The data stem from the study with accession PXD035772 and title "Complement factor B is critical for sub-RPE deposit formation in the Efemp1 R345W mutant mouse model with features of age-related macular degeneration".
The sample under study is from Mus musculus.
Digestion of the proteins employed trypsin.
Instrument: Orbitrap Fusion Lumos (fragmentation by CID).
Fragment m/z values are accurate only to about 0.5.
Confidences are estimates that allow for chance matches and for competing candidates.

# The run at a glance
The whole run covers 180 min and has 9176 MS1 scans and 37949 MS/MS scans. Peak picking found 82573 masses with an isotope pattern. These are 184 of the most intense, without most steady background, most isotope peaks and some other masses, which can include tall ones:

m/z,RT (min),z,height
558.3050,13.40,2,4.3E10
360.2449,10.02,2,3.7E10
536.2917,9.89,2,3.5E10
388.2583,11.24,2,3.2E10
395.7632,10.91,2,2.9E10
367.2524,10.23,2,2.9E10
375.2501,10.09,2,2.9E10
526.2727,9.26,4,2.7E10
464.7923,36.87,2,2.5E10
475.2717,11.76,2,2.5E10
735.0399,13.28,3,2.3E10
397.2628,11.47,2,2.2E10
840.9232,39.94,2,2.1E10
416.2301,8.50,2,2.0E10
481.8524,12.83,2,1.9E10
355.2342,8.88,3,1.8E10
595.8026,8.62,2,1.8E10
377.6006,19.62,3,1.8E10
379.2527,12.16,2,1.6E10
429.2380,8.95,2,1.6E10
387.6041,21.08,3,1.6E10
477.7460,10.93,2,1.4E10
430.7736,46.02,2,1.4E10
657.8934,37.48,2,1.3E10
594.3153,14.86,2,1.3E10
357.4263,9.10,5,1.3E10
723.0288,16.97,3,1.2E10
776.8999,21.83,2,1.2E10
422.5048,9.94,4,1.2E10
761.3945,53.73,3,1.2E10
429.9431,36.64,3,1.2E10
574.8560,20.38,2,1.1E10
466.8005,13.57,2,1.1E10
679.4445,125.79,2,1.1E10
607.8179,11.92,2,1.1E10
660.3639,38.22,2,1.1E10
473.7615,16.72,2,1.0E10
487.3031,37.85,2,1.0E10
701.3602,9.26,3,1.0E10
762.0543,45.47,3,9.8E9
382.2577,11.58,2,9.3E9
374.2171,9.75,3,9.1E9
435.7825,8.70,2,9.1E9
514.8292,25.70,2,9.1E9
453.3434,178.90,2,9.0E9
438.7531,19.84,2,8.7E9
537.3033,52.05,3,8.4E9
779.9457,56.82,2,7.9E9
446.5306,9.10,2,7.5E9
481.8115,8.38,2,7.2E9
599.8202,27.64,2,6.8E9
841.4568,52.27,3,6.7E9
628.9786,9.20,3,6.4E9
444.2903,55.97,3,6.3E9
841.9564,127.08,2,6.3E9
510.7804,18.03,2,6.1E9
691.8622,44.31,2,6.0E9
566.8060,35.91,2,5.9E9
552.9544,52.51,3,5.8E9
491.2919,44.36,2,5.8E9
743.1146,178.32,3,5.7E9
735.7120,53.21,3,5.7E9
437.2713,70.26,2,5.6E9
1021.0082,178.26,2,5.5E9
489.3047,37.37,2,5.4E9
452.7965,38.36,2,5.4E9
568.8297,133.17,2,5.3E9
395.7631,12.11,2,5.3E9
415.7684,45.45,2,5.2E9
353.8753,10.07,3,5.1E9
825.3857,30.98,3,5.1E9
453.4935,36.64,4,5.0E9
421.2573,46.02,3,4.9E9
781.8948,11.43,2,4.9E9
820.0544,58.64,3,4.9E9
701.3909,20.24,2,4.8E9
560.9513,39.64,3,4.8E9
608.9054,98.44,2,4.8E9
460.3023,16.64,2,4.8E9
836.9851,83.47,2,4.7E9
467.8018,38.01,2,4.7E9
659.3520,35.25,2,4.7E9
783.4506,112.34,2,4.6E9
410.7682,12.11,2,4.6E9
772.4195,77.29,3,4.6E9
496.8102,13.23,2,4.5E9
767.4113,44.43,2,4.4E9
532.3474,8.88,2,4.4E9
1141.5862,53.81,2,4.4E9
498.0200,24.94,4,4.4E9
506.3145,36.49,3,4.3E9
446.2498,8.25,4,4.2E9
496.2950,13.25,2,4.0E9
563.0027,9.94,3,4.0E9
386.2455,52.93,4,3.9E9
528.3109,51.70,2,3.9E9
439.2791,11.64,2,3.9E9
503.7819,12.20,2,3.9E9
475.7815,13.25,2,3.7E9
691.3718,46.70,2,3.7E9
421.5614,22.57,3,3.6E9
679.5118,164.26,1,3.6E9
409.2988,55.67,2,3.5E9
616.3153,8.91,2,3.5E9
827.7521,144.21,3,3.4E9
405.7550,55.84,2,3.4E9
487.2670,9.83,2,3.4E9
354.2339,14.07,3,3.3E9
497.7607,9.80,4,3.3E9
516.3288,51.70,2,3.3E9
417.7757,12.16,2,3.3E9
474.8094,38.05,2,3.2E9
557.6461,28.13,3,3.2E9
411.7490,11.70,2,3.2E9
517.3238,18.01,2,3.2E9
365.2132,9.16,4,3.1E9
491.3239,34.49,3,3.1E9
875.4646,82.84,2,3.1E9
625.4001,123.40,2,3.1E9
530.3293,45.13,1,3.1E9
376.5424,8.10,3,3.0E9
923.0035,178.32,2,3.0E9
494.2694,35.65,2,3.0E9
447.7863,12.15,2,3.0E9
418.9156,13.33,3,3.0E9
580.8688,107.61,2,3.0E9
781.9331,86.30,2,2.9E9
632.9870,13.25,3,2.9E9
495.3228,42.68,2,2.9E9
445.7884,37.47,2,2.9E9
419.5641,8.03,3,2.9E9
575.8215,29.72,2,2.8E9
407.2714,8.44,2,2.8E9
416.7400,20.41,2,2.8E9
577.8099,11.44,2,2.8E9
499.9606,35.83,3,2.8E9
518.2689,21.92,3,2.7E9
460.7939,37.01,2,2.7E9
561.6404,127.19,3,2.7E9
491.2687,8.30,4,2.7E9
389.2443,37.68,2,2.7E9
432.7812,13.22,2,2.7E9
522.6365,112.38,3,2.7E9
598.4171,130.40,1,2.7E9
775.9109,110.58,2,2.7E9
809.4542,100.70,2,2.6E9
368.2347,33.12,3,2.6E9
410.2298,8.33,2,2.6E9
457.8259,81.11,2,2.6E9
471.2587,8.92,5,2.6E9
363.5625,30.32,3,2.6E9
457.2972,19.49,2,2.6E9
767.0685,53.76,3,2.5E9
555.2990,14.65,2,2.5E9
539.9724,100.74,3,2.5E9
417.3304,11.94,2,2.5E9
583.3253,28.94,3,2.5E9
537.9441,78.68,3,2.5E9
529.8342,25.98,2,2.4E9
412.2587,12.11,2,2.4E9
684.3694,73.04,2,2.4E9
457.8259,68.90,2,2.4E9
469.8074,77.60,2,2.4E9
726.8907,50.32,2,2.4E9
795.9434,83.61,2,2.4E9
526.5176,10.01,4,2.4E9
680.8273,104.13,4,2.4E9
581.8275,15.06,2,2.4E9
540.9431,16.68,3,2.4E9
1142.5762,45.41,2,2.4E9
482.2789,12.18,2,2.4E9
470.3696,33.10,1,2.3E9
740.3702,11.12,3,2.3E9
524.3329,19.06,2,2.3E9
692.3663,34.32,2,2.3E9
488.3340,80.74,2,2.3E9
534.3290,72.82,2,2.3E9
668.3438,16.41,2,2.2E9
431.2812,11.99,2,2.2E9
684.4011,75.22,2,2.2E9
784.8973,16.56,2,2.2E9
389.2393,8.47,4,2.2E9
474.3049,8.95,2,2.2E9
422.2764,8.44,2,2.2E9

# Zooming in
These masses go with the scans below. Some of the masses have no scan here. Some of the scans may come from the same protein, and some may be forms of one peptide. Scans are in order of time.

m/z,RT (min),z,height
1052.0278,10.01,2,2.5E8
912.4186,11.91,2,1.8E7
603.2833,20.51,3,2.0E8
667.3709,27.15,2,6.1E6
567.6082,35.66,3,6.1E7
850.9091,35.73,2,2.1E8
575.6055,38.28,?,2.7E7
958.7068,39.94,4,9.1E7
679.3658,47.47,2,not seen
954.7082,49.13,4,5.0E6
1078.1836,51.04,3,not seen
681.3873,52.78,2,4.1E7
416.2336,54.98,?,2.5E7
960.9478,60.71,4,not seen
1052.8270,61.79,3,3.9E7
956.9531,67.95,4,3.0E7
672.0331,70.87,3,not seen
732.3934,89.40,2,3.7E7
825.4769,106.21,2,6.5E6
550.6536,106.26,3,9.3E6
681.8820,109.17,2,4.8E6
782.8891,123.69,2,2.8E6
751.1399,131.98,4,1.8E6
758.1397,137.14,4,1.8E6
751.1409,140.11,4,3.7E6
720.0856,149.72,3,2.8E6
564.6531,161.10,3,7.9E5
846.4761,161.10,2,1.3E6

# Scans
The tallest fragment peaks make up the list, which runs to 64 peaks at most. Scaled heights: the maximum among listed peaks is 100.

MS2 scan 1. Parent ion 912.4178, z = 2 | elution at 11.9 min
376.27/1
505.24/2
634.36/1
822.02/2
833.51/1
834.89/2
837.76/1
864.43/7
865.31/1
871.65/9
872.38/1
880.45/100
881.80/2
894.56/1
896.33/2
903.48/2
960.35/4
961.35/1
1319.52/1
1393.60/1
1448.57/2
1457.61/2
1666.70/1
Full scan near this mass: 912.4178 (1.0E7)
Putative peptide: (tmt)-HNM(ox)C(cam)GDTEEEK(tmt)
Probability correct: 0.90
Annotation:
- y1, 376.27
- y3, 634.36
- y5, 864.43
- b6, 960.35
- b9, 1319.52
- b10, 1448.57
- y5 iso1, 865.31
- b6 iso1, 961.35

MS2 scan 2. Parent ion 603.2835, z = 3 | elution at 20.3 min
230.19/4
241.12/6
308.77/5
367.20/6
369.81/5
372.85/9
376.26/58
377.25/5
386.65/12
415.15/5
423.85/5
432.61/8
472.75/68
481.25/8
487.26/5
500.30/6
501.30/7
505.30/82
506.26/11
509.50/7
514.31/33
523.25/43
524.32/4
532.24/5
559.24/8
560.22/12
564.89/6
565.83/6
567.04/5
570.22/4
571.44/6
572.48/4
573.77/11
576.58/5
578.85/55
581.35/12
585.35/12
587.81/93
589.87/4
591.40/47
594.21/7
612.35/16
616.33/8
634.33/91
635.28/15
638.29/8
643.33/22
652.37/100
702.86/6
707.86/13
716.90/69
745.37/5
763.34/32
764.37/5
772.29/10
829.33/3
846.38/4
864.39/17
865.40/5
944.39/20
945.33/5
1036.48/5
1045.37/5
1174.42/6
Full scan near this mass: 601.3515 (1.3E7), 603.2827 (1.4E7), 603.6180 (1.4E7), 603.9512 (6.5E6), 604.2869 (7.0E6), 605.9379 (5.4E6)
Against scan 1, the neutral mass is about 15.99 Da lighter. Recurring here: scan 1's y1, y3 and y5. Moved by the same mass: that scan's b6 to 944.39.
Putative peptide: (tmt)-HNMC(cam)GDTEEEK(tmt)
Probability correct: 0.99
Annotation:
- y1, 376.26
- y2, 505.30
- y3, 634.33
- y4, 763.34
- y5, 864.39
- y7, 1036.48
- b1, 367.20
- b2, 481.25
- b2²⁺, 241.12
- b3, 612.35
- b4, 772.29
- b4²⁺, 386.65
- b5, 829.33
- b5²⁺, 415.15
- b6, 944.39
- b6²⁺, 472.75
- b7, 1045.37
- b7²⁺, 523.25
- b8, 1174.42
- b8²⁺, 587.81
- b9²⁺, 652.37
- b10²⁺, 716.90
- y2-H2O, 487.26
- y3-H2O, 616.33
- y4-H2O, 745.37
- y5-H2O, 846.38
- b3-H2O, 594.21
- b7-H2O²⁺, 514.31
- b8-H2O²⁺, 578.85
- b9-H2O²⁺, 643.33
- b10-H2O²⁺, 707.86
- y1 iso1, 377.25
- y2 iso1, 506.26
- y3 iso1, 635.28
- y4 iso1, 764.37
- y5 iso1, 865.40
- b6 iso1, 945.33

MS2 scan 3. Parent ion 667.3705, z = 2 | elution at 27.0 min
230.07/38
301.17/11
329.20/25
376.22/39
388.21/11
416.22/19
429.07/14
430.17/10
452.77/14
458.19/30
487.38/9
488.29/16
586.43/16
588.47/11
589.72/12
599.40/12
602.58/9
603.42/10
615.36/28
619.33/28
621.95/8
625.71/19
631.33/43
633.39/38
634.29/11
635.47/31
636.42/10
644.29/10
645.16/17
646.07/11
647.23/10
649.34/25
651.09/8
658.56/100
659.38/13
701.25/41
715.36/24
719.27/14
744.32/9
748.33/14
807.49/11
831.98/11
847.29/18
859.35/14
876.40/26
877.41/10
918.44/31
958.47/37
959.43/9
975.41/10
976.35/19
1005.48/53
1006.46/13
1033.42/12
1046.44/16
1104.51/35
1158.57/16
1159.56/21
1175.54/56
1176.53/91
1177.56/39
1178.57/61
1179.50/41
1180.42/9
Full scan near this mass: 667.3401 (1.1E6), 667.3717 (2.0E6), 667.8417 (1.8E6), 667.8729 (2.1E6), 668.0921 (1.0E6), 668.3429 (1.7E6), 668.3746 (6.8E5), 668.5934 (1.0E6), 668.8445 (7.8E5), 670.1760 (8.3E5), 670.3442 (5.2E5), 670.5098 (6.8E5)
Putative peptide: (tmt)-VEQENEK(tmt)
Probability correct: 0.98
Annotation:
- y1, 376.22
- y3, 619.33
- y4, 748.33
- y5, 876.40
- y6, 1005.48
- b1, 329.20
- b2, 458.19
- b3, 586.43
- b4, 715.36
- b6, 958.47
- y2-NH3, 488.29
- a1, 301.17
- precursor-H2O²⁺, 658.56
- y5 iso1, 877.41
- b6 iso1, 959.43
- y6 iso1, 1006.46

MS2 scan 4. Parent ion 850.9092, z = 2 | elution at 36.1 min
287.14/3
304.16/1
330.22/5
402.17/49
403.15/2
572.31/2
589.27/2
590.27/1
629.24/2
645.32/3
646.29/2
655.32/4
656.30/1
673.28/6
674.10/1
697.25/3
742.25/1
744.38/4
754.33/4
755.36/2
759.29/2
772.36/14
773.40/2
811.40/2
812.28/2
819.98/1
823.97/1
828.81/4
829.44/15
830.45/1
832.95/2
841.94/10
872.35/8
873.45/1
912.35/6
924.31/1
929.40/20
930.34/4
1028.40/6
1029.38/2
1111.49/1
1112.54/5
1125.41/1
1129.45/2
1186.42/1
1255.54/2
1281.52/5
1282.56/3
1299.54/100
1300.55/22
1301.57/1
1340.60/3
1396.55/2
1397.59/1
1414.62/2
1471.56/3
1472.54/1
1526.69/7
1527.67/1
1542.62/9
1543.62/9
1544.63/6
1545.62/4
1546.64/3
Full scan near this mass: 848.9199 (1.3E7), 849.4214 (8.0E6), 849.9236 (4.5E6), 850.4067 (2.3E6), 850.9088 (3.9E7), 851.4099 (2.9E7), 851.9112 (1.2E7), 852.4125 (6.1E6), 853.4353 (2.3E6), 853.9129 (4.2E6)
Putative peptide: (tmt)-GDP(ox)GTVGP(ox)P(ox)GPMGER
Probability correct: 0.90
Annotation:
- y2, 304.16
- y5, 589.27
- y8, 872.35
- y9, 929.40
- y10, 1028.40
- y11, 1129.45
- y13, 1299.54
- b2, 402.17
- b5, 673.28
- b6, 772.36
- b7, 829.44
- b10, 1112.54
- b12, 1340.60
- b14, 1526.69
- y6-NH3, 629.24
- y9-NH3, 912.35
- y13-H2O, 1281.52
- b5-H2O, 655.32
- b6-H2O, 754.33
- b7-H2O, 811.40
- a5, 645.32
- a6, 744.38
- precursor-H2O²⁺, 841.94
- b2 iso1, 403.15
- b5-H2O iso1, 656.30
- b5 iso1, 674.10
- b6-H2O iso1, 755.36
- b6 iso1, 773.40
- b7 iso1, 830.45
- y8 iso1, 873.45
- y9 iso1, 930.34
- y10 iso1, 1029.38
- y13 iso1, 1300.55
- b14 iso1, 1527.67

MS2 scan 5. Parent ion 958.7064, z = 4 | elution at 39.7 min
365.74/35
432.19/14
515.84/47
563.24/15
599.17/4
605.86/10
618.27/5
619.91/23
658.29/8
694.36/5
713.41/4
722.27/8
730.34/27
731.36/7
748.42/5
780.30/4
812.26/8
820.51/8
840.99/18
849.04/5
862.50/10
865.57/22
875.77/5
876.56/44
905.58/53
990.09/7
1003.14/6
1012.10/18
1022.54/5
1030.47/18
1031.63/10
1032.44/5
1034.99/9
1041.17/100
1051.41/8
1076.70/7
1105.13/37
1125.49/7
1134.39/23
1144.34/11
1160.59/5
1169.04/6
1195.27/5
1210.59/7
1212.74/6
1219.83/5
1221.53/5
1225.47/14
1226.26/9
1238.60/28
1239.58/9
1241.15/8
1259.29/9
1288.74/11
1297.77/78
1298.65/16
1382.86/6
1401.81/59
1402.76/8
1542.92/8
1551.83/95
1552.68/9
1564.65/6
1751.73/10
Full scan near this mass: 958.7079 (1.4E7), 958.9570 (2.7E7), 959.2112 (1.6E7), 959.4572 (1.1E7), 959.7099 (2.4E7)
Putative peptide: (tmt)-GDRGDP(ox)GPAGLP(ox)GSQGAP(ox)GTP(ox)GPVGAP(ox)GDAGQRGEP(ox)GSR
Probability correct: 0.65
Annotation:
- y4, 432.19
- y6, 618.27
- y10, 1030.47
- y10²⁺, 515.84
- y13²⁺, 658.29
- y15²⁺, 722.27
- y17²⁺, 820.51
- y18²⁺, 849.04
- y19²⁺, 905.58
- y22²⁺, 1041.17
- y23²⁺, 1076.70
- y24²⁺, 1105.13
- y25²⁺, 1169.04
- y26²⁺, 1212.74
- y27²⁺, 1241.15
- y28²⁺, 1297.77
- y28³⁺, 865.57
- y30²⁺, 1382.86
- y34²⁺, 1551.83
- y34³⁺, 1034.99
- y37³⁺, 1144.34
- b5, 730.34
- b5²⁺, 365.74
- b10, 1125.49
- b10²⁺, 563.24
- b11, 1238.60
- b11²⁺, 619.91
- b14²⁺, 748.42
- b15²⁺, 812.26
- b16²⁺, 840.99
- b17, 1751.73
- b17²⁺, 876.56
- b20²⁺, 1012.10
- b24²⁺, 1195.27
- b26²⁺, 1259.29
- b29²⁺, 1401.81
- b35³⁺, 1134.39
- y28-H2O²⁺, 1288.74
- b9-NH3, 1051.41
- b11-NH3, 1221.53
- b20-H2O²⁺, 1003.14
- a11, 1210.59
- b5 iso1, 731.36
- y10 iso1, 1031.63
- b11 iso1, 1239.58

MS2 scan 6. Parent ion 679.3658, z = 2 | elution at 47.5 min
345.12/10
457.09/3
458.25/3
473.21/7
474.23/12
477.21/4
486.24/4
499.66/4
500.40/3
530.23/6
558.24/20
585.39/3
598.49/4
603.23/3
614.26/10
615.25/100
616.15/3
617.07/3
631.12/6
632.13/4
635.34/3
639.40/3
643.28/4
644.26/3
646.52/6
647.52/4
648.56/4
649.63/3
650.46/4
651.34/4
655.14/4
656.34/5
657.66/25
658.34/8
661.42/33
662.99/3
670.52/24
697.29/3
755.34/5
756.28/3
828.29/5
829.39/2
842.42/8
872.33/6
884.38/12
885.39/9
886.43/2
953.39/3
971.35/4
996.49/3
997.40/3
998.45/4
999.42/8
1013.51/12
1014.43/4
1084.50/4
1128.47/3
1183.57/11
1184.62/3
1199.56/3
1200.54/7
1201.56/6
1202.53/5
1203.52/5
Putative peptide: (tmt)-DQGPQESLVR
Probability correct: 0.99
Annotation:
- y4, 474.23
- y5, 603.23
- y8, 885.39
- y9, 1013.51
- b1, 345.12
- b2, 473.21
- b3, 530.23
- b5, 755.34
- b6, 884.38
- b7, 971.35
- b8, 1084.50
- b9, 1183.57
- y9-NH3, 996.49
- b7-H2O, 953.39
- precursor-H2O²⁺, 670.52
- b5 iso1, 756.28
- y8 iso1, 886.43
- y9-NH3 iso1, 997.40
- y9 iso1, 1014.43
- b9 iso1, 1184.62

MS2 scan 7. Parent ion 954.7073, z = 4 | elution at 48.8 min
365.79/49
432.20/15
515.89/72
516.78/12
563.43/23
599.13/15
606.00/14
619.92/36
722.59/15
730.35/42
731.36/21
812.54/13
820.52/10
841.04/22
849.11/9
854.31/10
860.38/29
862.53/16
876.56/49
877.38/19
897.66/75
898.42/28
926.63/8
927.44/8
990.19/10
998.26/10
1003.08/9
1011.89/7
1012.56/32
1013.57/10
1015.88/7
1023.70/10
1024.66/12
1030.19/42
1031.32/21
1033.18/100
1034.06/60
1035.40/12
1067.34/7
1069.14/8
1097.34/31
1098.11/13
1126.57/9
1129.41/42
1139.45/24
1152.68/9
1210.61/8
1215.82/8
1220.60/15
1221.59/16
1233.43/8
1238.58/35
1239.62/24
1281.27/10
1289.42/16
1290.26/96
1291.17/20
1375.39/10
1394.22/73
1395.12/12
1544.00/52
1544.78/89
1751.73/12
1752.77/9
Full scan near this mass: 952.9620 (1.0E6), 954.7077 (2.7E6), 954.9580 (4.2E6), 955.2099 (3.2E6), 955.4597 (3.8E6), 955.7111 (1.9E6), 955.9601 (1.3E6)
Putative peptide: (tmt)-GDRGDP(ox)GPAGLP(ox)GSQGAP(ox)GTPGPVGAP(ox)GDAGQRGEP(ox)GSR
Probability correct: 0.30
Annotation:
- y4, 432.20
- y10, 1030.19
- y10²⁺, 515.89
- y15²⁺, 722.59
- y17²⁺, 820.52
- y18²⁺, 849.11
- y19²⁺, 897.66
- y22²⁺, 1033.18
- y24²⁺, 1097.34
- y27²⁺, 1233.43
- y28²⁺, 1289.42
- y28³⁺, 860.38
- y34²⁺, 1544.00
- b5, 730.35
- b5²⁺, 365.79
- b10²⁺, 563.43
- b11, 1238.58
- b11²⁺, 619.92
- b15²⁺, 812.54
- b16²⁺, 841.04
- b17, 1751.73
- b17²⁺, 876.56
- b20²⁺, 1011.89
- b25²⁺, 1215.82
- b11-H2O, 1220.60
- b11-NH3, 1221.59
- b20-H2O²⁺, 1003.08
- a11, 1210.61
- b5 iso1, 731.36
- y10 iso1, 1031.32
- b11 iso1, 1239.62
- b17 iso1, 1752.77

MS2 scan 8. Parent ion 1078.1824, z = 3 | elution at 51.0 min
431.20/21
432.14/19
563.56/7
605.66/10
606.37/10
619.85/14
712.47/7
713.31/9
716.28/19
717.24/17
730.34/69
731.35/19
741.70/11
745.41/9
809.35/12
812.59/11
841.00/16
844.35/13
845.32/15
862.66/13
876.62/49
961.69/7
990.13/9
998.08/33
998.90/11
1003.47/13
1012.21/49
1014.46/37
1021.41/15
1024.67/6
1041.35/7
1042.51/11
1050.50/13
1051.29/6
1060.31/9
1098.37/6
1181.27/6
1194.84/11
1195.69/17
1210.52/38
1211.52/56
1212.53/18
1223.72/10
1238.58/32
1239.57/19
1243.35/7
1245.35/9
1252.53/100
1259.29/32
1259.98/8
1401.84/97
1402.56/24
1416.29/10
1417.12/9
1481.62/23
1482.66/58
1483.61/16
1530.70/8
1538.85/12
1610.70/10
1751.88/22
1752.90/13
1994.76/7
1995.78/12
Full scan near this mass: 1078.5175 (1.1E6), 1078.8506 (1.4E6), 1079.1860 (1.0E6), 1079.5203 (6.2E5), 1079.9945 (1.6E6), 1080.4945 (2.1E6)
Putative peptide: (tmt)-GDRGDP(ox)GPAGLP(ox)GSQGAP(ox)GTP(ox)GPVGAP(ox)GDAGQR
Probability correct: 0.35
Annotation:
- y4, 431.20
- y7, 716.28
- y9, 844.35
- y13, 1210.52
- y13²⁺, 605.66
- y16, 1481.62
- y16²⁺, 741.70
- y22, 1994.76
- y22²⁺, 998.08
- y27²⁺, 1195.69
- y28²⁺, 1252.53
- y31²⁺, 1416.29
- b5, 730.34
- b10²⁺, 563.56
- b11, 1238.58
- b11²⁺, 619.85
- b15²⁺, 812.59
- b16²⁺, 841.00
- b17, 1751.88
- b17²⁺, 876.62
- b19²⁺, 961.69
- b20²⁺, 1012.21
- b25²⁺, 1223.72
- b26²⁺, 1259.29
- b29²⁺, 1401.84
- b5-H2O, 712.47
- b5-NH3, 713.31
- b9-H2O, 1050.50
- b20-NH3²⁺ or b20-H2O²⁺, 1003.47
- b5 iso1, 731.35
- b11 iso1, 1239.57
- b17 iso1, 1752.90

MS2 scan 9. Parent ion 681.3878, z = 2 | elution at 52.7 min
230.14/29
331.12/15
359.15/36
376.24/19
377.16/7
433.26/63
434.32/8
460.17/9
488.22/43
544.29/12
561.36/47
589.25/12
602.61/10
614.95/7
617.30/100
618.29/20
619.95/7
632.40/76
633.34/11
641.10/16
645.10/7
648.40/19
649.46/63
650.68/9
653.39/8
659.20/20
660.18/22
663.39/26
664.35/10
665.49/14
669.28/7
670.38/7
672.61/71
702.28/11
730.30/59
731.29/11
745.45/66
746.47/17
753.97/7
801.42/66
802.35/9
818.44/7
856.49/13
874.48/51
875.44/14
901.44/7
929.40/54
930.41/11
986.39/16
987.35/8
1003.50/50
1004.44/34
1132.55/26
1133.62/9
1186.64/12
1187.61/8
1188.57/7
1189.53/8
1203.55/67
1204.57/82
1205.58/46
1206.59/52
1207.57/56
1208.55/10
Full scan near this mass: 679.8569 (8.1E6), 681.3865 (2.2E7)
Putative peptide: (tmt)-EEELAQGK(tmt)
Probability correct: 0.99
Annotation:
- y1, 376.24
- y2, 433.26
- y3, 561.36
- y4, 632.40
- y5, 745.45
- y6, 874.48
- y7, 1003.50
- b1, 359.15
- b2, 488.22
- b3, 617.30
- b4, 730.30
- b5, 801.42
- b6, 929.40
- b7, 986.39
- y3-NH3, 544.29
- y6-H2O, 856.49
- a1, 331.12
- a2, 460.17
- a3, 589.25
- a6, 901.44
- precursor-H2O²⁺, 672.61
- y2 iso1, 434.32
- b3 iso1, 618.29
- y4 iso1, 633.34
- b4 iso1, 731.29
- y5 iso1, 746.47
- b5 iso1, 802.35
- y6 iso1, 875.44
- b6 iso1, 930.41
- b7 iso1, 987.35
- y7 iso1, 1004.44

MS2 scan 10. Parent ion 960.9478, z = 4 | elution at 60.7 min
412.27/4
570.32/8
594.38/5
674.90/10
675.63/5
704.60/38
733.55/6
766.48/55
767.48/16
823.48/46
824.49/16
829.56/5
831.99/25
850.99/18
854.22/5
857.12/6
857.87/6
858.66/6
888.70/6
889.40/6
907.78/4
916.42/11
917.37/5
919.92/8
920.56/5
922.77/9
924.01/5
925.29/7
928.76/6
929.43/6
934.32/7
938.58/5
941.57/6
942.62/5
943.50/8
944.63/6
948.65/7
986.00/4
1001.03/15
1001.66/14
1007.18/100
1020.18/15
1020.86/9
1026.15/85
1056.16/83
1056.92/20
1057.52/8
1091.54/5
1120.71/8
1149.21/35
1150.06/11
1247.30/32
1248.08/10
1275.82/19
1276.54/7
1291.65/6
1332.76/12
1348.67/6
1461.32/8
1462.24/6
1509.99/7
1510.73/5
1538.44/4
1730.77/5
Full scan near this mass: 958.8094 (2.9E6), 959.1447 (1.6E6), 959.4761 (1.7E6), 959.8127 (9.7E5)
Putative peptide: (tmt)-GP(ox)P(ox)GPVGPP(ox)GSNGPVGEP(ox)GPEGP(ox)AGNDGTP(ox)GRDGAVGER
Probability correct: 0.25
Other contenders: (tmt)-GP(ox)P(ox)GPVGPP(ox)GSNGPVGEPGP(ox)EGP(ox)AGNDGTP(ox)GRDGAVGER (prob. 0.10)
Annotation, taking the likeliest candidate:
- y9, 916.42
- y12²⁺, 594.38
- y17²⁺, 829.56
- y18²⁺, 857.87
- y19²⁺, 922.77
- y22²⁺, 1056.16
- y22³⁺, 704.60
- y23²⁺, 1120.71
- y26²⁺, 1247.30
- y26³⁺, 831.99
- y27²⁺, 1275.82
- y27³⁺, 850.99
- y28²⁺, 1332.76
- y31²⁺, 1461.32
- y32²⁺, 1509.99
- y32³⁺, 1007.18
- y33²⁺, 1538.44
- y33³⁺, 1026.15
- b4, 570.32
- b6, 766.48
- b7, 823.48
- b8, 920.56
- b12, 1291.65
- b13, 1348.67
- b13²⁺, 674.90
- b17, 1730.77
- y32-H2O³⁺, 1001.03
- y33-H2O³⁺ or y33-NH3³⁺, 1020.18
- y24²⁺ or b23²⁺, 1149.21
- b6 iso1, 767.48
- b7 iso1, 824.49
- y9 iso1, 917.37

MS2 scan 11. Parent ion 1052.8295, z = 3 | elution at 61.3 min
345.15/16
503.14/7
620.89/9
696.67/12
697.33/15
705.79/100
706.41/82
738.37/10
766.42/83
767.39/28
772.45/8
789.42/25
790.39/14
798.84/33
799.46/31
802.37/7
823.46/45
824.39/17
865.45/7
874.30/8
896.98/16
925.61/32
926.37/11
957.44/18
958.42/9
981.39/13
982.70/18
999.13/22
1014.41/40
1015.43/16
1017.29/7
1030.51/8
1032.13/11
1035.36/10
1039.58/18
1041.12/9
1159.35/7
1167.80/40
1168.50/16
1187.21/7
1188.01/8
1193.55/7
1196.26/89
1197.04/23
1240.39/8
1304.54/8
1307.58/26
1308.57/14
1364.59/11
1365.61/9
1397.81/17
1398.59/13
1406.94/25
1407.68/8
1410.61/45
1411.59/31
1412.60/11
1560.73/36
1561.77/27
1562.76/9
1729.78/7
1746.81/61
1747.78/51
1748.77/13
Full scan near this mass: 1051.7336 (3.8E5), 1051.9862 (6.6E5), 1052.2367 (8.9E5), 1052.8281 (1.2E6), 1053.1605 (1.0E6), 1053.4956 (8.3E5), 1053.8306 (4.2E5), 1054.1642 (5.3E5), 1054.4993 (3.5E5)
Putative peptide: (tmt)-GP(ox)P(ox)GPVGP(ox)P(ox)GSNGPVGEP(ox)GPEGPAGNDGTP(ox)GR
Probability correct: 0.20
Other contenders: (tmt)-GPP(ox)GP(ox)VGP(ox)P(ox)GSNGPVGEP(ox)GPEGPAGNDGTP(ox)GR (prob. 0.20)
Annotation, taking the likeliest candidate:
- y3, 345.15
- y5, 503.14
- y8, 789.42
- y10, 957.44
- y11, 1014.41
- y13, 1240.39
- y13²⁺, 620.89
- y15, 1410.61
- y15²⁺, 705.79
- y17²⁺, 798.84
- y19²⁺, 896.98
- y20²⁺, 925.61
- y21²⁺, 982.70
- y25²⁺, 1167.80
- y26²⁺, 1196.26
- b6, 766.42
- b7, 823.46
- b11, 1193.55
- b12, 1307.58
- b13, 1364.59
- b15, 1560.73
- b17, 1746.81
- b17²⁺, 874.30
- b29²⁺, 1406.94
- y26-H2O²⁺, 1187.21
- b17-NH3, 1729.78
- b29-H2O²⁺, 1397.81
- b6 iso1, 767.39
- y8 iso1, 790.39
- b7 iso1, 824.39
- y10 iso1, 958.42
- y11 iso1, 1015.43
- b12 iso1, 1308.57
- b13 iso1, 1365.61
- y15 iso1, 1411.59
- b15 iso1, 1561.77
- b17 iso1, 1747.78

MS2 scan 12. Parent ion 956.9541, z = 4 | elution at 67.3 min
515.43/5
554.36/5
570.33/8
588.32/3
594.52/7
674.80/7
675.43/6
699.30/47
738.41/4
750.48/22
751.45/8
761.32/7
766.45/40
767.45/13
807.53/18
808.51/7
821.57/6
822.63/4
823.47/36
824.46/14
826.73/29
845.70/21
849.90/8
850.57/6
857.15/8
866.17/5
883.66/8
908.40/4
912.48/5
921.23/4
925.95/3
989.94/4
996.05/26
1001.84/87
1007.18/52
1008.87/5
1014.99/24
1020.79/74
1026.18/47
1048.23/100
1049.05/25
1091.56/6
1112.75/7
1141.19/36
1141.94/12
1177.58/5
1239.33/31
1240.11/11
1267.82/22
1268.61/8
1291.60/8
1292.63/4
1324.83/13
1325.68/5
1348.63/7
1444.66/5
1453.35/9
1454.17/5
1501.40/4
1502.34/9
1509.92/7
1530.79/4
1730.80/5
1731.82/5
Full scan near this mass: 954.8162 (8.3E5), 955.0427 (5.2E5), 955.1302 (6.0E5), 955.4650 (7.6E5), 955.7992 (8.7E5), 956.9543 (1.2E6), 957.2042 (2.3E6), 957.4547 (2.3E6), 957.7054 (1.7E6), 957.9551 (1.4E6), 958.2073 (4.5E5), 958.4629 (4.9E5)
Putative peptide: (tmt)-GPP(ox)GPVGP(ox)P(ox)GSNGPVGEP(ox)GPEGPAGNDGTP(ox)GRDGAVGER
Probability correct: 0.20
Other contenders: (tmt)-GPP(ox)GP(ox)VGPP(ox)GSNGPVGEP(ox)GPEGPAGNDGTP(ox)GRDGAVGER (prob. 0.10)
Annotation, taking the likeliest candidate:
- y6, 588.32
- y10²⁺, 515.43
- y12²⁺, 594.52
- y17²⁺, 821.57
- y18²⁺, 849.90
- y22²⁺, 1048.23
- y22³⁺, 699.30
- y26²⁺, 1239.33
- y26³⁺, 826.73
- y27²⁺, 1267.82
- y27³⁺, 845.70
- y28²⁺, 1324.83
- y31²⁺, 1453.35
- y32²⁺, 1509.92
- y32³⁺, 1007.18
- y33³⁺, 1026.18
- b4, 554.36
- b6, 750.48
- b7, 807.53
- b11, 1177.58
- b12, 1291.60
- b13, 1348.63
- b17, 1730.80
- y6-H2O, 570.33
- y24²⁺ or b23²⁺, 1141.19
- b6 iso1, 751.45
- b7 iso1, 808.51
- b12 iso1, 1292.63
- b17 iso1, 1731.82

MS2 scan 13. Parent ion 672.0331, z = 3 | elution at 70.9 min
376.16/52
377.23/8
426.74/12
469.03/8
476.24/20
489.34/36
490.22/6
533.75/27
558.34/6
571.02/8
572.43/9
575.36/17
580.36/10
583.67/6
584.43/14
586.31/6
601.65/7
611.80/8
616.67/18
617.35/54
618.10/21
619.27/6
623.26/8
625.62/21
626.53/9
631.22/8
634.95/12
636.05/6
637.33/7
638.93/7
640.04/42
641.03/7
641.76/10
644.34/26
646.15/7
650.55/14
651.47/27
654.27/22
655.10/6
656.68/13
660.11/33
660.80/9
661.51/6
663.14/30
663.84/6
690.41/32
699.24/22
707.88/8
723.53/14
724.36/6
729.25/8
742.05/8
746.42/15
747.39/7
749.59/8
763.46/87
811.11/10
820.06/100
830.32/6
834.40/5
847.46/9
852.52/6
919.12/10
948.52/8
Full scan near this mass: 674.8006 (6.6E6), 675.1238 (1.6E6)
Putative peptide: (tmt)-EHVQEVDTTEQLK(tmt)
Probability correct: 0.99
Annotation:
- y1, 376.16
- y2, 489.34
- y3, 617.35
- y4, 746.42
- y5, 847.46
- y6, 948.52
- b5, 852.52
- b5²⁺, 426.74
- b6²⁺, 476.24
- b7²⁺, 533.75
- b8²⁺, 584.43
- b9²⁺, 634.95
- b10²⁺, 699.24
- b11²⁺, 763.46
- b12²⁺, 820.06
- y9-H2O²⁺, 637.33
- b5-H2O, 834.40
- b8-H2O²⁺, 575.36
- b10-H2O²⁺, 690.41
- y1 iso1, 377.23
- y2 iso1, 490.22
- y4 iso1, 747.39

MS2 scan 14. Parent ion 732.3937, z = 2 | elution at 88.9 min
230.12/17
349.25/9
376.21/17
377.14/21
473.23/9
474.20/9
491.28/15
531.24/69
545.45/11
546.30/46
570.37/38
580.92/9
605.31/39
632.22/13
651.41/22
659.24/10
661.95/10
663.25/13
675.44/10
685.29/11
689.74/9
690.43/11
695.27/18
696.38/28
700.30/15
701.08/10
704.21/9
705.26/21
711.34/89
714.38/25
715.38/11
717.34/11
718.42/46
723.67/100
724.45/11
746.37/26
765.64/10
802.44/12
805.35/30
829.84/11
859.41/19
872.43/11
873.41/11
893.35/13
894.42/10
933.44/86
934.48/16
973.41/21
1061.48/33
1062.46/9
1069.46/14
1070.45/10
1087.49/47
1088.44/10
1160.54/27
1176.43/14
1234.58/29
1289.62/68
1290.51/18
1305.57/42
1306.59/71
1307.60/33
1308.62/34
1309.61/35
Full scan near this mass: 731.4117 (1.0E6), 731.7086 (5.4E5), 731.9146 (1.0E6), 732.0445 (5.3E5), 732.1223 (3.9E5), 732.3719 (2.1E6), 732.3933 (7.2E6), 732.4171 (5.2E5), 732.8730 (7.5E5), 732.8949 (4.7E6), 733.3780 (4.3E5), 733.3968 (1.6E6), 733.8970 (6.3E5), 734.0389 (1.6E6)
Putative peptide: (tmt)-FNNLSQQVER
Probability correct: 0.99
Annotation:
- y4, 531.24
- y5, 659.24
- y6, 746.37
- y7, 859.41
- y8, 973.41
- y9, 1087.49
- b1, 377.14
- b2, 491.28
- b3, 605.31
- b4, 718.42
- b5, 805.35
- b6, 933.44
- b7, 1061.48
- b8, 1160.54
- b9, 1289.62
- y9-H2O, 1069.46
- b2-H2O, 473.23
- b4-H2O, 700.30
- a1, 349.25
- a4, 690.43
- precursor-H2O²⁺, 723.67
- b6 iso1, 934.48
- b7 iso1, 1062.46
- y9 iso1, 1088.44
- b9 iso1, 1290.51

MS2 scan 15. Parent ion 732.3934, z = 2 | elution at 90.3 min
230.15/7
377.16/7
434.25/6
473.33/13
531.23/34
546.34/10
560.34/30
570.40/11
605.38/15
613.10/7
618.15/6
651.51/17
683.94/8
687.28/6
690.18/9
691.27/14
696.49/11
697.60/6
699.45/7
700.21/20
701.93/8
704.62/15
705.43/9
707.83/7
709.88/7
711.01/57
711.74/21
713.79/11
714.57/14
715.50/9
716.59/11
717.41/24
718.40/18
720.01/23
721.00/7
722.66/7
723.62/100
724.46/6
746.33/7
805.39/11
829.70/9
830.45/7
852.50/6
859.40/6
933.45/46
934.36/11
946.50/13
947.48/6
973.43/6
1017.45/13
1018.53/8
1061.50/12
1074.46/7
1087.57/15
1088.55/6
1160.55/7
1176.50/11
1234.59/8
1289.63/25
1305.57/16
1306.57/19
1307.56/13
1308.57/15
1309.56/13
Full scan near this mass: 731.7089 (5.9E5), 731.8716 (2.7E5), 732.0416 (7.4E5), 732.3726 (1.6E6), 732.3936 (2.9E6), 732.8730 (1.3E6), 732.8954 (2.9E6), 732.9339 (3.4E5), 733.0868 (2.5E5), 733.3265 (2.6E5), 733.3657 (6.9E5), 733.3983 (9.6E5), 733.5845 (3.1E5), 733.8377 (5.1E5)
Same precursor as scan 14. The peaks in common include that scan's b7, b8, b9, y4, y6, y7, y8 and y9.
Putative peptide: (tmt)-FNNLSQQVER
Probability correct: 0.99
Annotation:
- y4, 531.23
- y6, 746.33
- y7, 859.40
- y8, 973.43
- y9, 1087.57
- b1, 377.16
- b3, 605.38
- b4, 718.40
- b5, 805.39
- b6, 933.45
- b7, 1061.50
- b8, 1160.55
- b9, 1289.63
- b2-H2O, 473.33
- precursor-H2O²⁺, 723.62
- b6 iso1, 934.36
- y9 iso1, 1088.55

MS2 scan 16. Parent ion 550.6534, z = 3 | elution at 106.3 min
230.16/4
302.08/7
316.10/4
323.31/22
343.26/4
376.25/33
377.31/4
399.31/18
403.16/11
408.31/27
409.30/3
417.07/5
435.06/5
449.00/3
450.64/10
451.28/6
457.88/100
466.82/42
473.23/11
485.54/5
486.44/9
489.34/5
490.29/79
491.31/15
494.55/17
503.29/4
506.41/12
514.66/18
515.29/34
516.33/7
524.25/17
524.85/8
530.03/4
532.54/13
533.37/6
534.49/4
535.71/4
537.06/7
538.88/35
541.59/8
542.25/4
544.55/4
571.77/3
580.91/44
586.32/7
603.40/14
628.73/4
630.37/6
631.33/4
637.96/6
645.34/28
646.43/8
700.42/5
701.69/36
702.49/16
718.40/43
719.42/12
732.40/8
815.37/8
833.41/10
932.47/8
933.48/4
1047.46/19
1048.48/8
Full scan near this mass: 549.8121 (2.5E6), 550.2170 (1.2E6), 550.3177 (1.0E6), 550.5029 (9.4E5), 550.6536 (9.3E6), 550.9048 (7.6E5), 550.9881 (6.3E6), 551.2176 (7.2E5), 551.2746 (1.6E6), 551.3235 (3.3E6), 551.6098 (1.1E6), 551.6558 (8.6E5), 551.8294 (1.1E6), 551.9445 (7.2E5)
Putative peptide: (tmt)-SNTISTVDLNK(tmt)
Probability correct: 0.99
Annotation:
- y1, 376.25
- y2, 490.29
- y3, 603.40
- y4, 718.40
- y7²⁺, 503.29
- b4, 645.34
- b4²⁺, 323.31
- b5, 732.40
- b6, 833.41
- b7, 932.47
- b7²⁺, 466.82
- b8, 1047.46
- b8²⁺, 524.25
- b9²⁺, 580.91
- b10²⁺, 637.96
- y2-NH3, 473.23
- y3-NH3, 586.32
- y4-H2O, 700.42
- b6-H2O, 815.37
- b6-H2O²⁺, 408.31
- b7-H2O²⁺, 457.88
- b9-H2O²⁺, 571.77
- a2, 403.16
- b8-H2O²⁺ or b3-NH3, 515.29
- y1 iso1, 377.31
- y2 iso1, 491.31
- b4 iso1, 646.43
- y4 iso1, 719.42
- b7 iso1, 933.48
- b8 iso1, 1048.48

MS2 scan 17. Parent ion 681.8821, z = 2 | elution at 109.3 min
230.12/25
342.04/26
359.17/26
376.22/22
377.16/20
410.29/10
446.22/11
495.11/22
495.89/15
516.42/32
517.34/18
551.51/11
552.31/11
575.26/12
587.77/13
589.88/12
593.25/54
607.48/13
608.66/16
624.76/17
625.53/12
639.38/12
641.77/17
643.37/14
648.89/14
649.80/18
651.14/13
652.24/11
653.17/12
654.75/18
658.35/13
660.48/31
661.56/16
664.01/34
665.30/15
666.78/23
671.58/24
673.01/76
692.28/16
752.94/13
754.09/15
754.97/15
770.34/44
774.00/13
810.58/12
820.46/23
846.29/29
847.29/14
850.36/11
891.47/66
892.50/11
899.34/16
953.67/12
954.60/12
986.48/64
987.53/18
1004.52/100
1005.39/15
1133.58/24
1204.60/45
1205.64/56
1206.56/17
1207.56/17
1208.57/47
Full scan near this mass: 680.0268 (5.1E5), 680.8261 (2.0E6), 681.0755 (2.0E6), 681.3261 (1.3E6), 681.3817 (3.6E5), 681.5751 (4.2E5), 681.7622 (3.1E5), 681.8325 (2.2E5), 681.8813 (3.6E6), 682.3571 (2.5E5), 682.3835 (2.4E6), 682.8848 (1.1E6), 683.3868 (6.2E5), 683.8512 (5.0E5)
Putative peptide: (tmt)-FSEVQALPSR
Probability correct: 0.99
Annotation:
- y3, 359.17
- y7, 770.34
- y8, 899.34
- y9, 986.48
- b1, 377.16
- b3, 593.25
- b4, 692.28
- b5, 820.46
- b6, 891.47
- b7, 1004.52
- b2-H2O, 446.22
- b3-H2O, 575.26
- precursor-H2O²⁺, 673.01
- b6 iso1, 892.50
- b7 iso1, 1005.39

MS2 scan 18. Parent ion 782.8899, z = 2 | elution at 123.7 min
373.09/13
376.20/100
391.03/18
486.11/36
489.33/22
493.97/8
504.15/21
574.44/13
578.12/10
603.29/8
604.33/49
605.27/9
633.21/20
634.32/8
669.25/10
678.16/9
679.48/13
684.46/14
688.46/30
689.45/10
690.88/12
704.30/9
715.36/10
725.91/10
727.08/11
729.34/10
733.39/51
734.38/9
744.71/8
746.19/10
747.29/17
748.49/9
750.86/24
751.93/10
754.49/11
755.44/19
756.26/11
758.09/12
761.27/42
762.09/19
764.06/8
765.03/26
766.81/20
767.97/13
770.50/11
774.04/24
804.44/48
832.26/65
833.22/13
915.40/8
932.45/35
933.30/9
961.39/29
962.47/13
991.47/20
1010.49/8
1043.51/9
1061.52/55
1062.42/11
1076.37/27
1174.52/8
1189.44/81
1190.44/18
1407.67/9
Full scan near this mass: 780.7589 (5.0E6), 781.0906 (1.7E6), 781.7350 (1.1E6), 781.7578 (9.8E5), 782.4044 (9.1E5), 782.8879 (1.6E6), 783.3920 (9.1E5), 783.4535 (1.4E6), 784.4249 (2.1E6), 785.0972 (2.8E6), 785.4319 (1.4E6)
Putative peptide: (ac)-M(ox)NSLEQAEDLK(tmt)
Probability correct: 0.99
Annotation:
- y1, 376.20
- y2, 489.33
- y3, 604.33
- y4, 733.39
- y5, 804.44
- y6, 932.45
- y7, 1061.52
- y8, 1174.52
- y10²⁺, 688.46
- b3, 391.03
- b4, 504.15
- b5, 633.21
- b6, 761.27
- b7, 832.26
- b8, 961.39
- b9, 1076.37
- b10, 1189.44
- y4-H2O, 715.36
- y6-NH3, 915.40
- y7-H2O, 1043.51
- b3-H2O, 373.09
- b4-H2O, 486.11
- precursor-H2O²⁺, 774.04
- y3 iso1, 605.27
- b5 iso1, 634.32
- y4 iso1, 734.38
- b6 iso1, 762.09
- b7 iso1, 833.22
- y6 iso1, 933.30
- b8 iso1, 962.47
- y7 iso1, 1062.42
- b10 iso1, 1190.44

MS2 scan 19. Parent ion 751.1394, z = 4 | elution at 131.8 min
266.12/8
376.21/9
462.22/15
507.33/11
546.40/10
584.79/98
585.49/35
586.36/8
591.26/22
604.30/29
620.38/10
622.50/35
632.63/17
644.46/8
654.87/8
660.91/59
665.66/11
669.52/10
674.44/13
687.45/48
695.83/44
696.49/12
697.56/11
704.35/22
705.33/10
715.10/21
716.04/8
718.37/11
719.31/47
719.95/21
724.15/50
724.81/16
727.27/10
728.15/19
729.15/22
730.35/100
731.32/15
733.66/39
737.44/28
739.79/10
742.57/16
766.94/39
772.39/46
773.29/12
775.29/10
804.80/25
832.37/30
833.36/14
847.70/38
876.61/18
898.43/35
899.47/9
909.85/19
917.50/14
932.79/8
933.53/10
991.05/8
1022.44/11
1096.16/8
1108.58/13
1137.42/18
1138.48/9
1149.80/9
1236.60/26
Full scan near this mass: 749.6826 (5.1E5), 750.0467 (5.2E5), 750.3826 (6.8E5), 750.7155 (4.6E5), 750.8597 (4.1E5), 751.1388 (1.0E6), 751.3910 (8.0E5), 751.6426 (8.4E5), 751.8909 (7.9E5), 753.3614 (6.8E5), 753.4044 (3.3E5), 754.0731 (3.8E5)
Putative peptide: (tmt)-YPALHK(tmt)PENQDIDW(kyn)GALEGETR
Probability correct: 0.90
Annotation:
- y4, 462.22
- y5, 591.26
- y6, 704.35
- y7, 775.29
- y8, 832.37
- y9, 1022.44
- y10, 1137.42
- y16²⁺, 917.50
- y17²⁺, 1096.16
- b4, 674.44
- b11²⁺, 876.61
- b12²⁺, 932.79
- b12³⁺, 622.50
- b13³⁺, 660.91
- b14³⁺, 724.15
- b16²⁺, 1149.80
- b16³⁺, 766.94
- b18³⁺, 847.70
- b13-H2O³⁺, 654.87
- b11³⁺ or b6²⁺, 584.79
- y14²⁺ or b17³⁺, 804.80
- y6 iso1, 705.33
- y8 iso1, 833.36
- y10 iso1, 1138.48

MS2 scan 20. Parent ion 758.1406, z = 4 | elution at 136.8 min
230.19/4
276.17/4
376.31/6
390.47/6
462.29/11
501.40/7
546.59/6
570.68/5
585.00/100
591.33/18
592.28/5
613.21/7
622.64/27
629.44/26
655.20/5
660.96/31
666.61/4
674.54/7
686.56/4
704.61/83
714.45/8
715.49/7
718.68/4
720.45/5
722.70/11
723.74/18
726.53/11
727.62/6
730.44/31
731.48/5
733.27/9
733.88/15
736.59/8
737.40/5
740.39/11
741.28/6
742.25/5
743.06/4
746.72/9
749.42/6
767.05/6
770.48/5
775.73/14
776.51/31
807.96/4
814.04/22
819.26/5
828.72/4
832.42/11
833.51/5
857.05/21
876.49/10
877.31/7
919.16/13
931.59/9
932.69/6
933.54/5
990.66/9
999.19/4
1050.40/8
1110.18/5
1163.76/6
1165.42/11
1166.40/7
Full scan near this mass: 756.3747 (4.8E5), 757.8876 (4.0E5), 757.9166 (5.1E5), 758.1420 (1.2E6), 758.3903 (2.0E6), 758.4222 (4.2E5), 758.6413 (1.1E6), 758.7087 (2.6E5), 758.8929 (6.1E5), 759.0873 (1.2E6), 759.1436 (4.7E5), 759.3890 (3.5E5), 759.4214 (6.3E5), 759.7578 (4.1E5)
Relative to scan 19, the neutral mass is about 28.00 Da heavier. Shared peaks include scan 19's b4, b11²⁺, b12³⁺, b13³⁺, y4, y5, y6 and y8. Shifted by that mass, divided by the ion's charge: that scan's b16²⁺ to 1163.76, b16³⁺ to 776.51, b18³⁺ to 857.05, y9 to 1050.40, y10 to 1165.42.
Putative peptide: (tmt)-YPALHK(tmt)PENQDIDW(diox)GALEGETR
Probability correct: 0.90
Annotation:
- y2, 276.17
- y4, 462.29
- y5, 591.33
- y6, 704.61
- y8, 832.42
- y9, 1050.40
- y10, 1165.42
- y16²⁺, 931.59
- y17²⁺, 1110.18
- b4, 674.54
- b11²⁺, 876.49
- b12³⁺, 622.64
- b13²⁺, 990.66
- b13³⁺, 660.96
- b16²⁺, 1163.76
- b16³⁺, 776.51
- b17³⁺, 814.04
- b18³⁺, 857.05
- b20³⁺, 919.16
- b6²⁺ or b11³⁺, 585.00
- y5 iso1, 592.28
- y8 iso1, 833.51
- y10 iso1, 1166.40

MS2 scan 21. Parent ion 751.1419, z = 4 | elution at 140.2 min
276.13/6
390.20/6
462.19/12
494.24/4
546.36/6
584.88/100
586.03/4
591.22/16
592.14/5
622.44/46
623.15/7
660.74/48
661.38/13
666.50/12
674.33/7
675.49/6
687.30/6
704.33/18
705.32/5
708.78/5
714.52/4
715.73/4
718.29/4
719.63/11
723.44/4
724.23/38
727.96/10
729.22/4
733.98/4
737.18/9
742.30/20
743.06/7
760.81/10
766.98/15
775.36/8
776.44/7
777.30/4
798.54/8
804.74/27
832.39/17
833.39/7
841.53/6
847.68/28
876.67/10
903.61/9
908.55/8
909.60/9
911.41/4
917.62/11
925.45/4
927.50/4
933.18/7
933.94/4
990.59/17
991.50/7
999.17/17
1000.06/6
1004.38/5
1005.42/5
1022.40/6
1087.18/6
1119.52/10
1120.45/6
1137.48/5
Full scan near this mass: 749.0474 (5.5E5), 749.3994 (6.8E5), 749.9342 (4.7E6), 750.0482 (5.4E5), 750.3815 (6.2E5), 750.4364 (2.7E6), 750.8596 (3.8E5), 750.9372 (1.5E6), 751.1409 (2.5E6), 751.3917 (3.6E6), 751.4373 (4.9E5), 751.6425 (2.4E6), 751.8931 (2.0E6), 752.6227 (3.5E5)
The same precursor as scan 19, but 8 min later. Shared peaks include scan 19's y4, y5, y6, y7, y8, y9, y10 and y16²⁺.
Putative peptide: (tmt)-YPALHK(tmt)PENQDIDW(kyn)GALEGETR
Probability correct: 0.90
Annotation:
- y2, 276.13
- y4, 462.19
- y5, 591.22
- y6, 704.33
- y7, 775.36
- y8, 832.39
- y9, 1022.40
- y10, 1137.48
- y16²⁺, 917.62
- b4, 674.33
- b11²⁺, 876.67
- b12²⁺, 933.18
- b12³⁺, 622.44
- b13²⁺, 990.59
- b13³⁺, 660.74
- b14³⁺, 724.23
- b16³⁺, 766.98
- b18³⁺, 847.68
- b20³⁺, 909.60
- y6-NH3, 687.30
- y9-H2O, 1004.38
- y10-H2O, 1119.52
- y16-H2O²⁺, 908.55
- b6²⁺ or b11³⁺, 584.88
- y14²⁺ or b17³⁺, 804.74
- y5 iso1, 592.14
- y6 iso1, 705.32
- y8 iso1, 833.39

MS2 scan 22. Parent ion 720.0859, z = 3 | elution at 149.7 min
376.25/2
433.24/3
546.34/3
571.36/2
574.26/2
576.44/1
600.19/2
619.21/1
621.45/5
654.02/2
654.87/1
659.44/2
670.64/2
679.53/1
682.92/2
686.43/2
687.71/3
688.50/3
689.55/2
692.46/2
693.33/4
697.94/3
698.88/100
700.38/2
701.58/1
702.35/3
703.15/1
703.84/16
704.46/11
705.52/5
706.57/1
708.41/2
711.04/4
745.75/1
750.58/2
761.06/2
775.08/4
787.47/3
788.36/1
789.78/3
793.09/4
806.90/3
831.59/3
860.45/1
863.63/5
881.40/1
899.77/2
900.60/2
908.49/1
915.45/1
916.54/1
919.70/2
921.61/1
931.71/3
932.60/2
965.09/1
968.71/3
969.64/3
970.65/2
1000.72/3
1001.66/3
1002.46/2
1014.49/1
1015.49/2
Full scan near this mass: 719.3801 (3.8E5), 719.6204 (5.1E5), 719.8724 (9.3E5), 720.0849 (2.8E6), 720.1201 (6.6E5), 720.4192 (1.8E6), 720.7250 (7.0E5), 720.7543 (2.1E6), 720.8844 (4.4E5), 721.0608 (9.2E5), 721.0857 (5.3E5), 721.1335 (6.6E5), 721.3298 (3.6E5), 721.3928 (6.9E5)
Putative peptide: (tmt)-SQEGRPM(ox)QVIGALIGK(tmt)
Probability correct: 0.30
Other contenders: (tmt)-SQEGRP(ox)MQVIGALIGK(tmt) (prob. 0.10)
Annotation, taking the likeliest candidate:
- y2, 433.24
- y13²⁺, 793.09
- b3, 574.26
- b12²⁺, 750.58
- b13²⁺, 806.90
- b14²⁺, 863.63

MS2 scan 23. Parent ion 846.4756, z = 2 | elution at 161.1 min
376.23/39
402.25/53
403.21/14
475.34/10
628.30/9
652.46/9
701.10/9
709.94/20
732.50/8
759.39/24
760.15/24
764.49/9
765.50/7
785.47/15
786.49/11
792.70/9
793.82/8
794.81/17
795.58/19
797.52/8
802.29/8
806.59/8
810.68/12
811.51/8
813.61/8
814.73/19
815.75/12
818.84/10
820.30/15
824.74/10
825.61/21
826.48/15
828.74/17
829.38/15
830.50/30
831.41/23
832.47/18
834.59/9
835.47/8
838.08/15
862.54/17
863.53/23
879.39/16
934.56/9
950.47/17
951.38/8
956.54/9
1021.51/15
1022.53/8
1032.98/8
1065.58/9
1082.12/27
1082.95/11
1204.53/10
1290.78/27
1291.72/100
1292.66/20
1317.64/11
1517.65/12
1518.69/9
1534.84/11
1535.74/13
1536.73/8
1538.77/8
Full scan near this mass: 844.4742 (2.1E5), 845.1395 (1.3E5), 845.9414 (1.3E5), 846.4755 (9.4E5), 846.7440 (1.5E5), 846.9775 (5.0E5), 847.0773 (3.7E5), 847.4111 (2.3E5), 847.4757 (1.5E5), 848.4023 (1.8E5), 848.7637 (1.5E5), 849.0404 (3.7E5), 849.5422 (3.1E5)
Putative peptide: (tmt)-GDPEMAPLYLK(tmt)
Probability correct: 0.99
Annotation:
- y1, 376.23
- y3, 652.46
- y4, 765.50
- y5, 862.54
- y9, 1290.78
- b2, 402.25
- b4, 628.30
- b5, 759.39
- b6, 830.50
- b2 iso1, 403.21

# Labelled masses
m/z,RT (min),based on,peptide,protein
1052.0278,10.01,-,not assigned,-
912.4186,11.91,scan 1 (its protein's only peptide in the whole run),(tmt)-HNM(ox)C(cam)GDTEEEK(tmt),Gstm5 (rests on one peptide)
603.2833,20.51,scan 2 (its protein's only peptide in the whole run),(tmt)-HNMC(cam)GDTEEEK(tmt),Gstm5 (rests on one peptide)
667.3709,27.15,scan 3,(tmt)-VEQENEK(tmt),Rock1
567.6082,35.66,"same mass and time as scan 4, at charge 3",(tmt)-GDP(ox)GTVGP(ox)P(ox)GPMGER,Col5a2
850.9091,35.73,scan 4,(tmt)-GDP(ox)GTVGP(ox)P(ox)GPMGER,Col5a2
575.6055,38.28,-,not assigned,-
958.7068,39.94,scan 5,(tmt)-GDRGDP(ox)GPAGLP(ox)GSQGAP(ox)GTP(ox)GPVGAP(ox)GDAGQRGEP(ox)GSR (uncertain),"Col5a2, if the peptide is right"
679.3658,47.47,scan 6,(tmt)-DQGPQESLVR,Ppl
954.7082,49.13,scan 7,(tmt)-GDRGDP(ox)GPAGLP(ox)GSQGAP(ox)GTPGPVGAP(ox)GDAGQRGEP(ox)GSR (only a guess),"Col5a2, if the peptide is right"
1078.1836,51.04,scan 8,(tmt)-GDRGDP(ox)GPAGLP(ox)GSQGAP(ox)GTP(ox)GPVGAP(ox)GDAGQR (only a guess),"Col5a2, if the peptide is right"
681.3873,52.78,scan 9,(tmt)-EEELAQGK(tmt),a variant or close relative of Ppl
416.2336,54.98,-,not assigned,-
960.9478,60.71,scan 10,(tmt)-GP(ox)P(ox)GPVGPP(ox)GSNGPVGEP(ox)GPEGP(ox)AGNDGTP(ox)GRDGAVGER (only a guess),"Col5a2, if the peptide is right"
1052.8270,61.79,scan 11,(tmt)-GP(ox)P(ox)GPVGP(ox)P(ox)GSNGPVGEP(ox)GPEGPAGNDGTP(ox)GR (only a guess),"Col5a2, if the peptide is right"
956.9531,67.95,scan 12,(tmt)-GPP(ox)GPVGP(ox)P(ox)GSNGPVGEP(ox)GPEGPAGNDGTP(ox)GRDGAVGER (only a guess),"Col5a2, if the peptide is right"
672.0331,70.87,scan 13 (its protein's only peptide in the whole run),(tmt)-EHVQEVDTTEQLK(tmt),Myrf (rests on one peptide)
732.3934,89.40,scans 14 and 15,(tmt)-FNNLSQQVER,Ppl
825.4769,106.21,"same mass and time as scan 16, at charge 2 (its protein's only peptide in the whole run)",(tmt)-SNTISTVDLNK(tmt),Gab1 (rests on one peptide)
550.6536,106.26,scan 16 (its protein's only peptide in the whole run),(tmt)-SNTISTVDLNK(tmt),Gab1 (rests on one peptide)
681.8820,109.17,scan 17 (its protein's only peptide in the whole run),(tmt)-FSEVQALPSR,Lgi3 (rests on one peptide)
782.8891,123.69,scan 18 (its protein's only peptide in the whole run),(ac)-M(ox)NSLEQAEDLK(tmt),Cnep1r1 (rests on one peptide)
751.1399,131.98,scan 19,(tmt)-YPALHK(tmt)PENQDIDW(kyn)GALEGETR,Lcp1
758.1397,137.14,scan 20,(tmt)-YPALHK(tmt)PENQDIDW(diox)GALEGETR,Lcp1
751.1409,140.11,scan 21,(tmt)-YPALHK(tmt)PENQDIDW(kyn)GALEGETR,Lcp1
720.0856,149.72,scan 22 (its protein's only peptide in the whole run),(tmt)-SQEGRPM(ox)QVIGALIGK(tmt) (only a guess),"Cops6, if the peptide is right (rests on one peptide)"
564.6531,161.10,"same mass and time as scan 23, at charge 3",(tmt)-GDPEMAPLYLK(tmt),Hectd1
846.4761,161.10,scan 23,(tmt)-GDPEMAPLYLK(tmt),Hectd1

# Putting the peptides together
- Scans 6, 9, 14 and 15: 3 peptides of Periplakin (Ppl, Q9R269) or of its close relatives.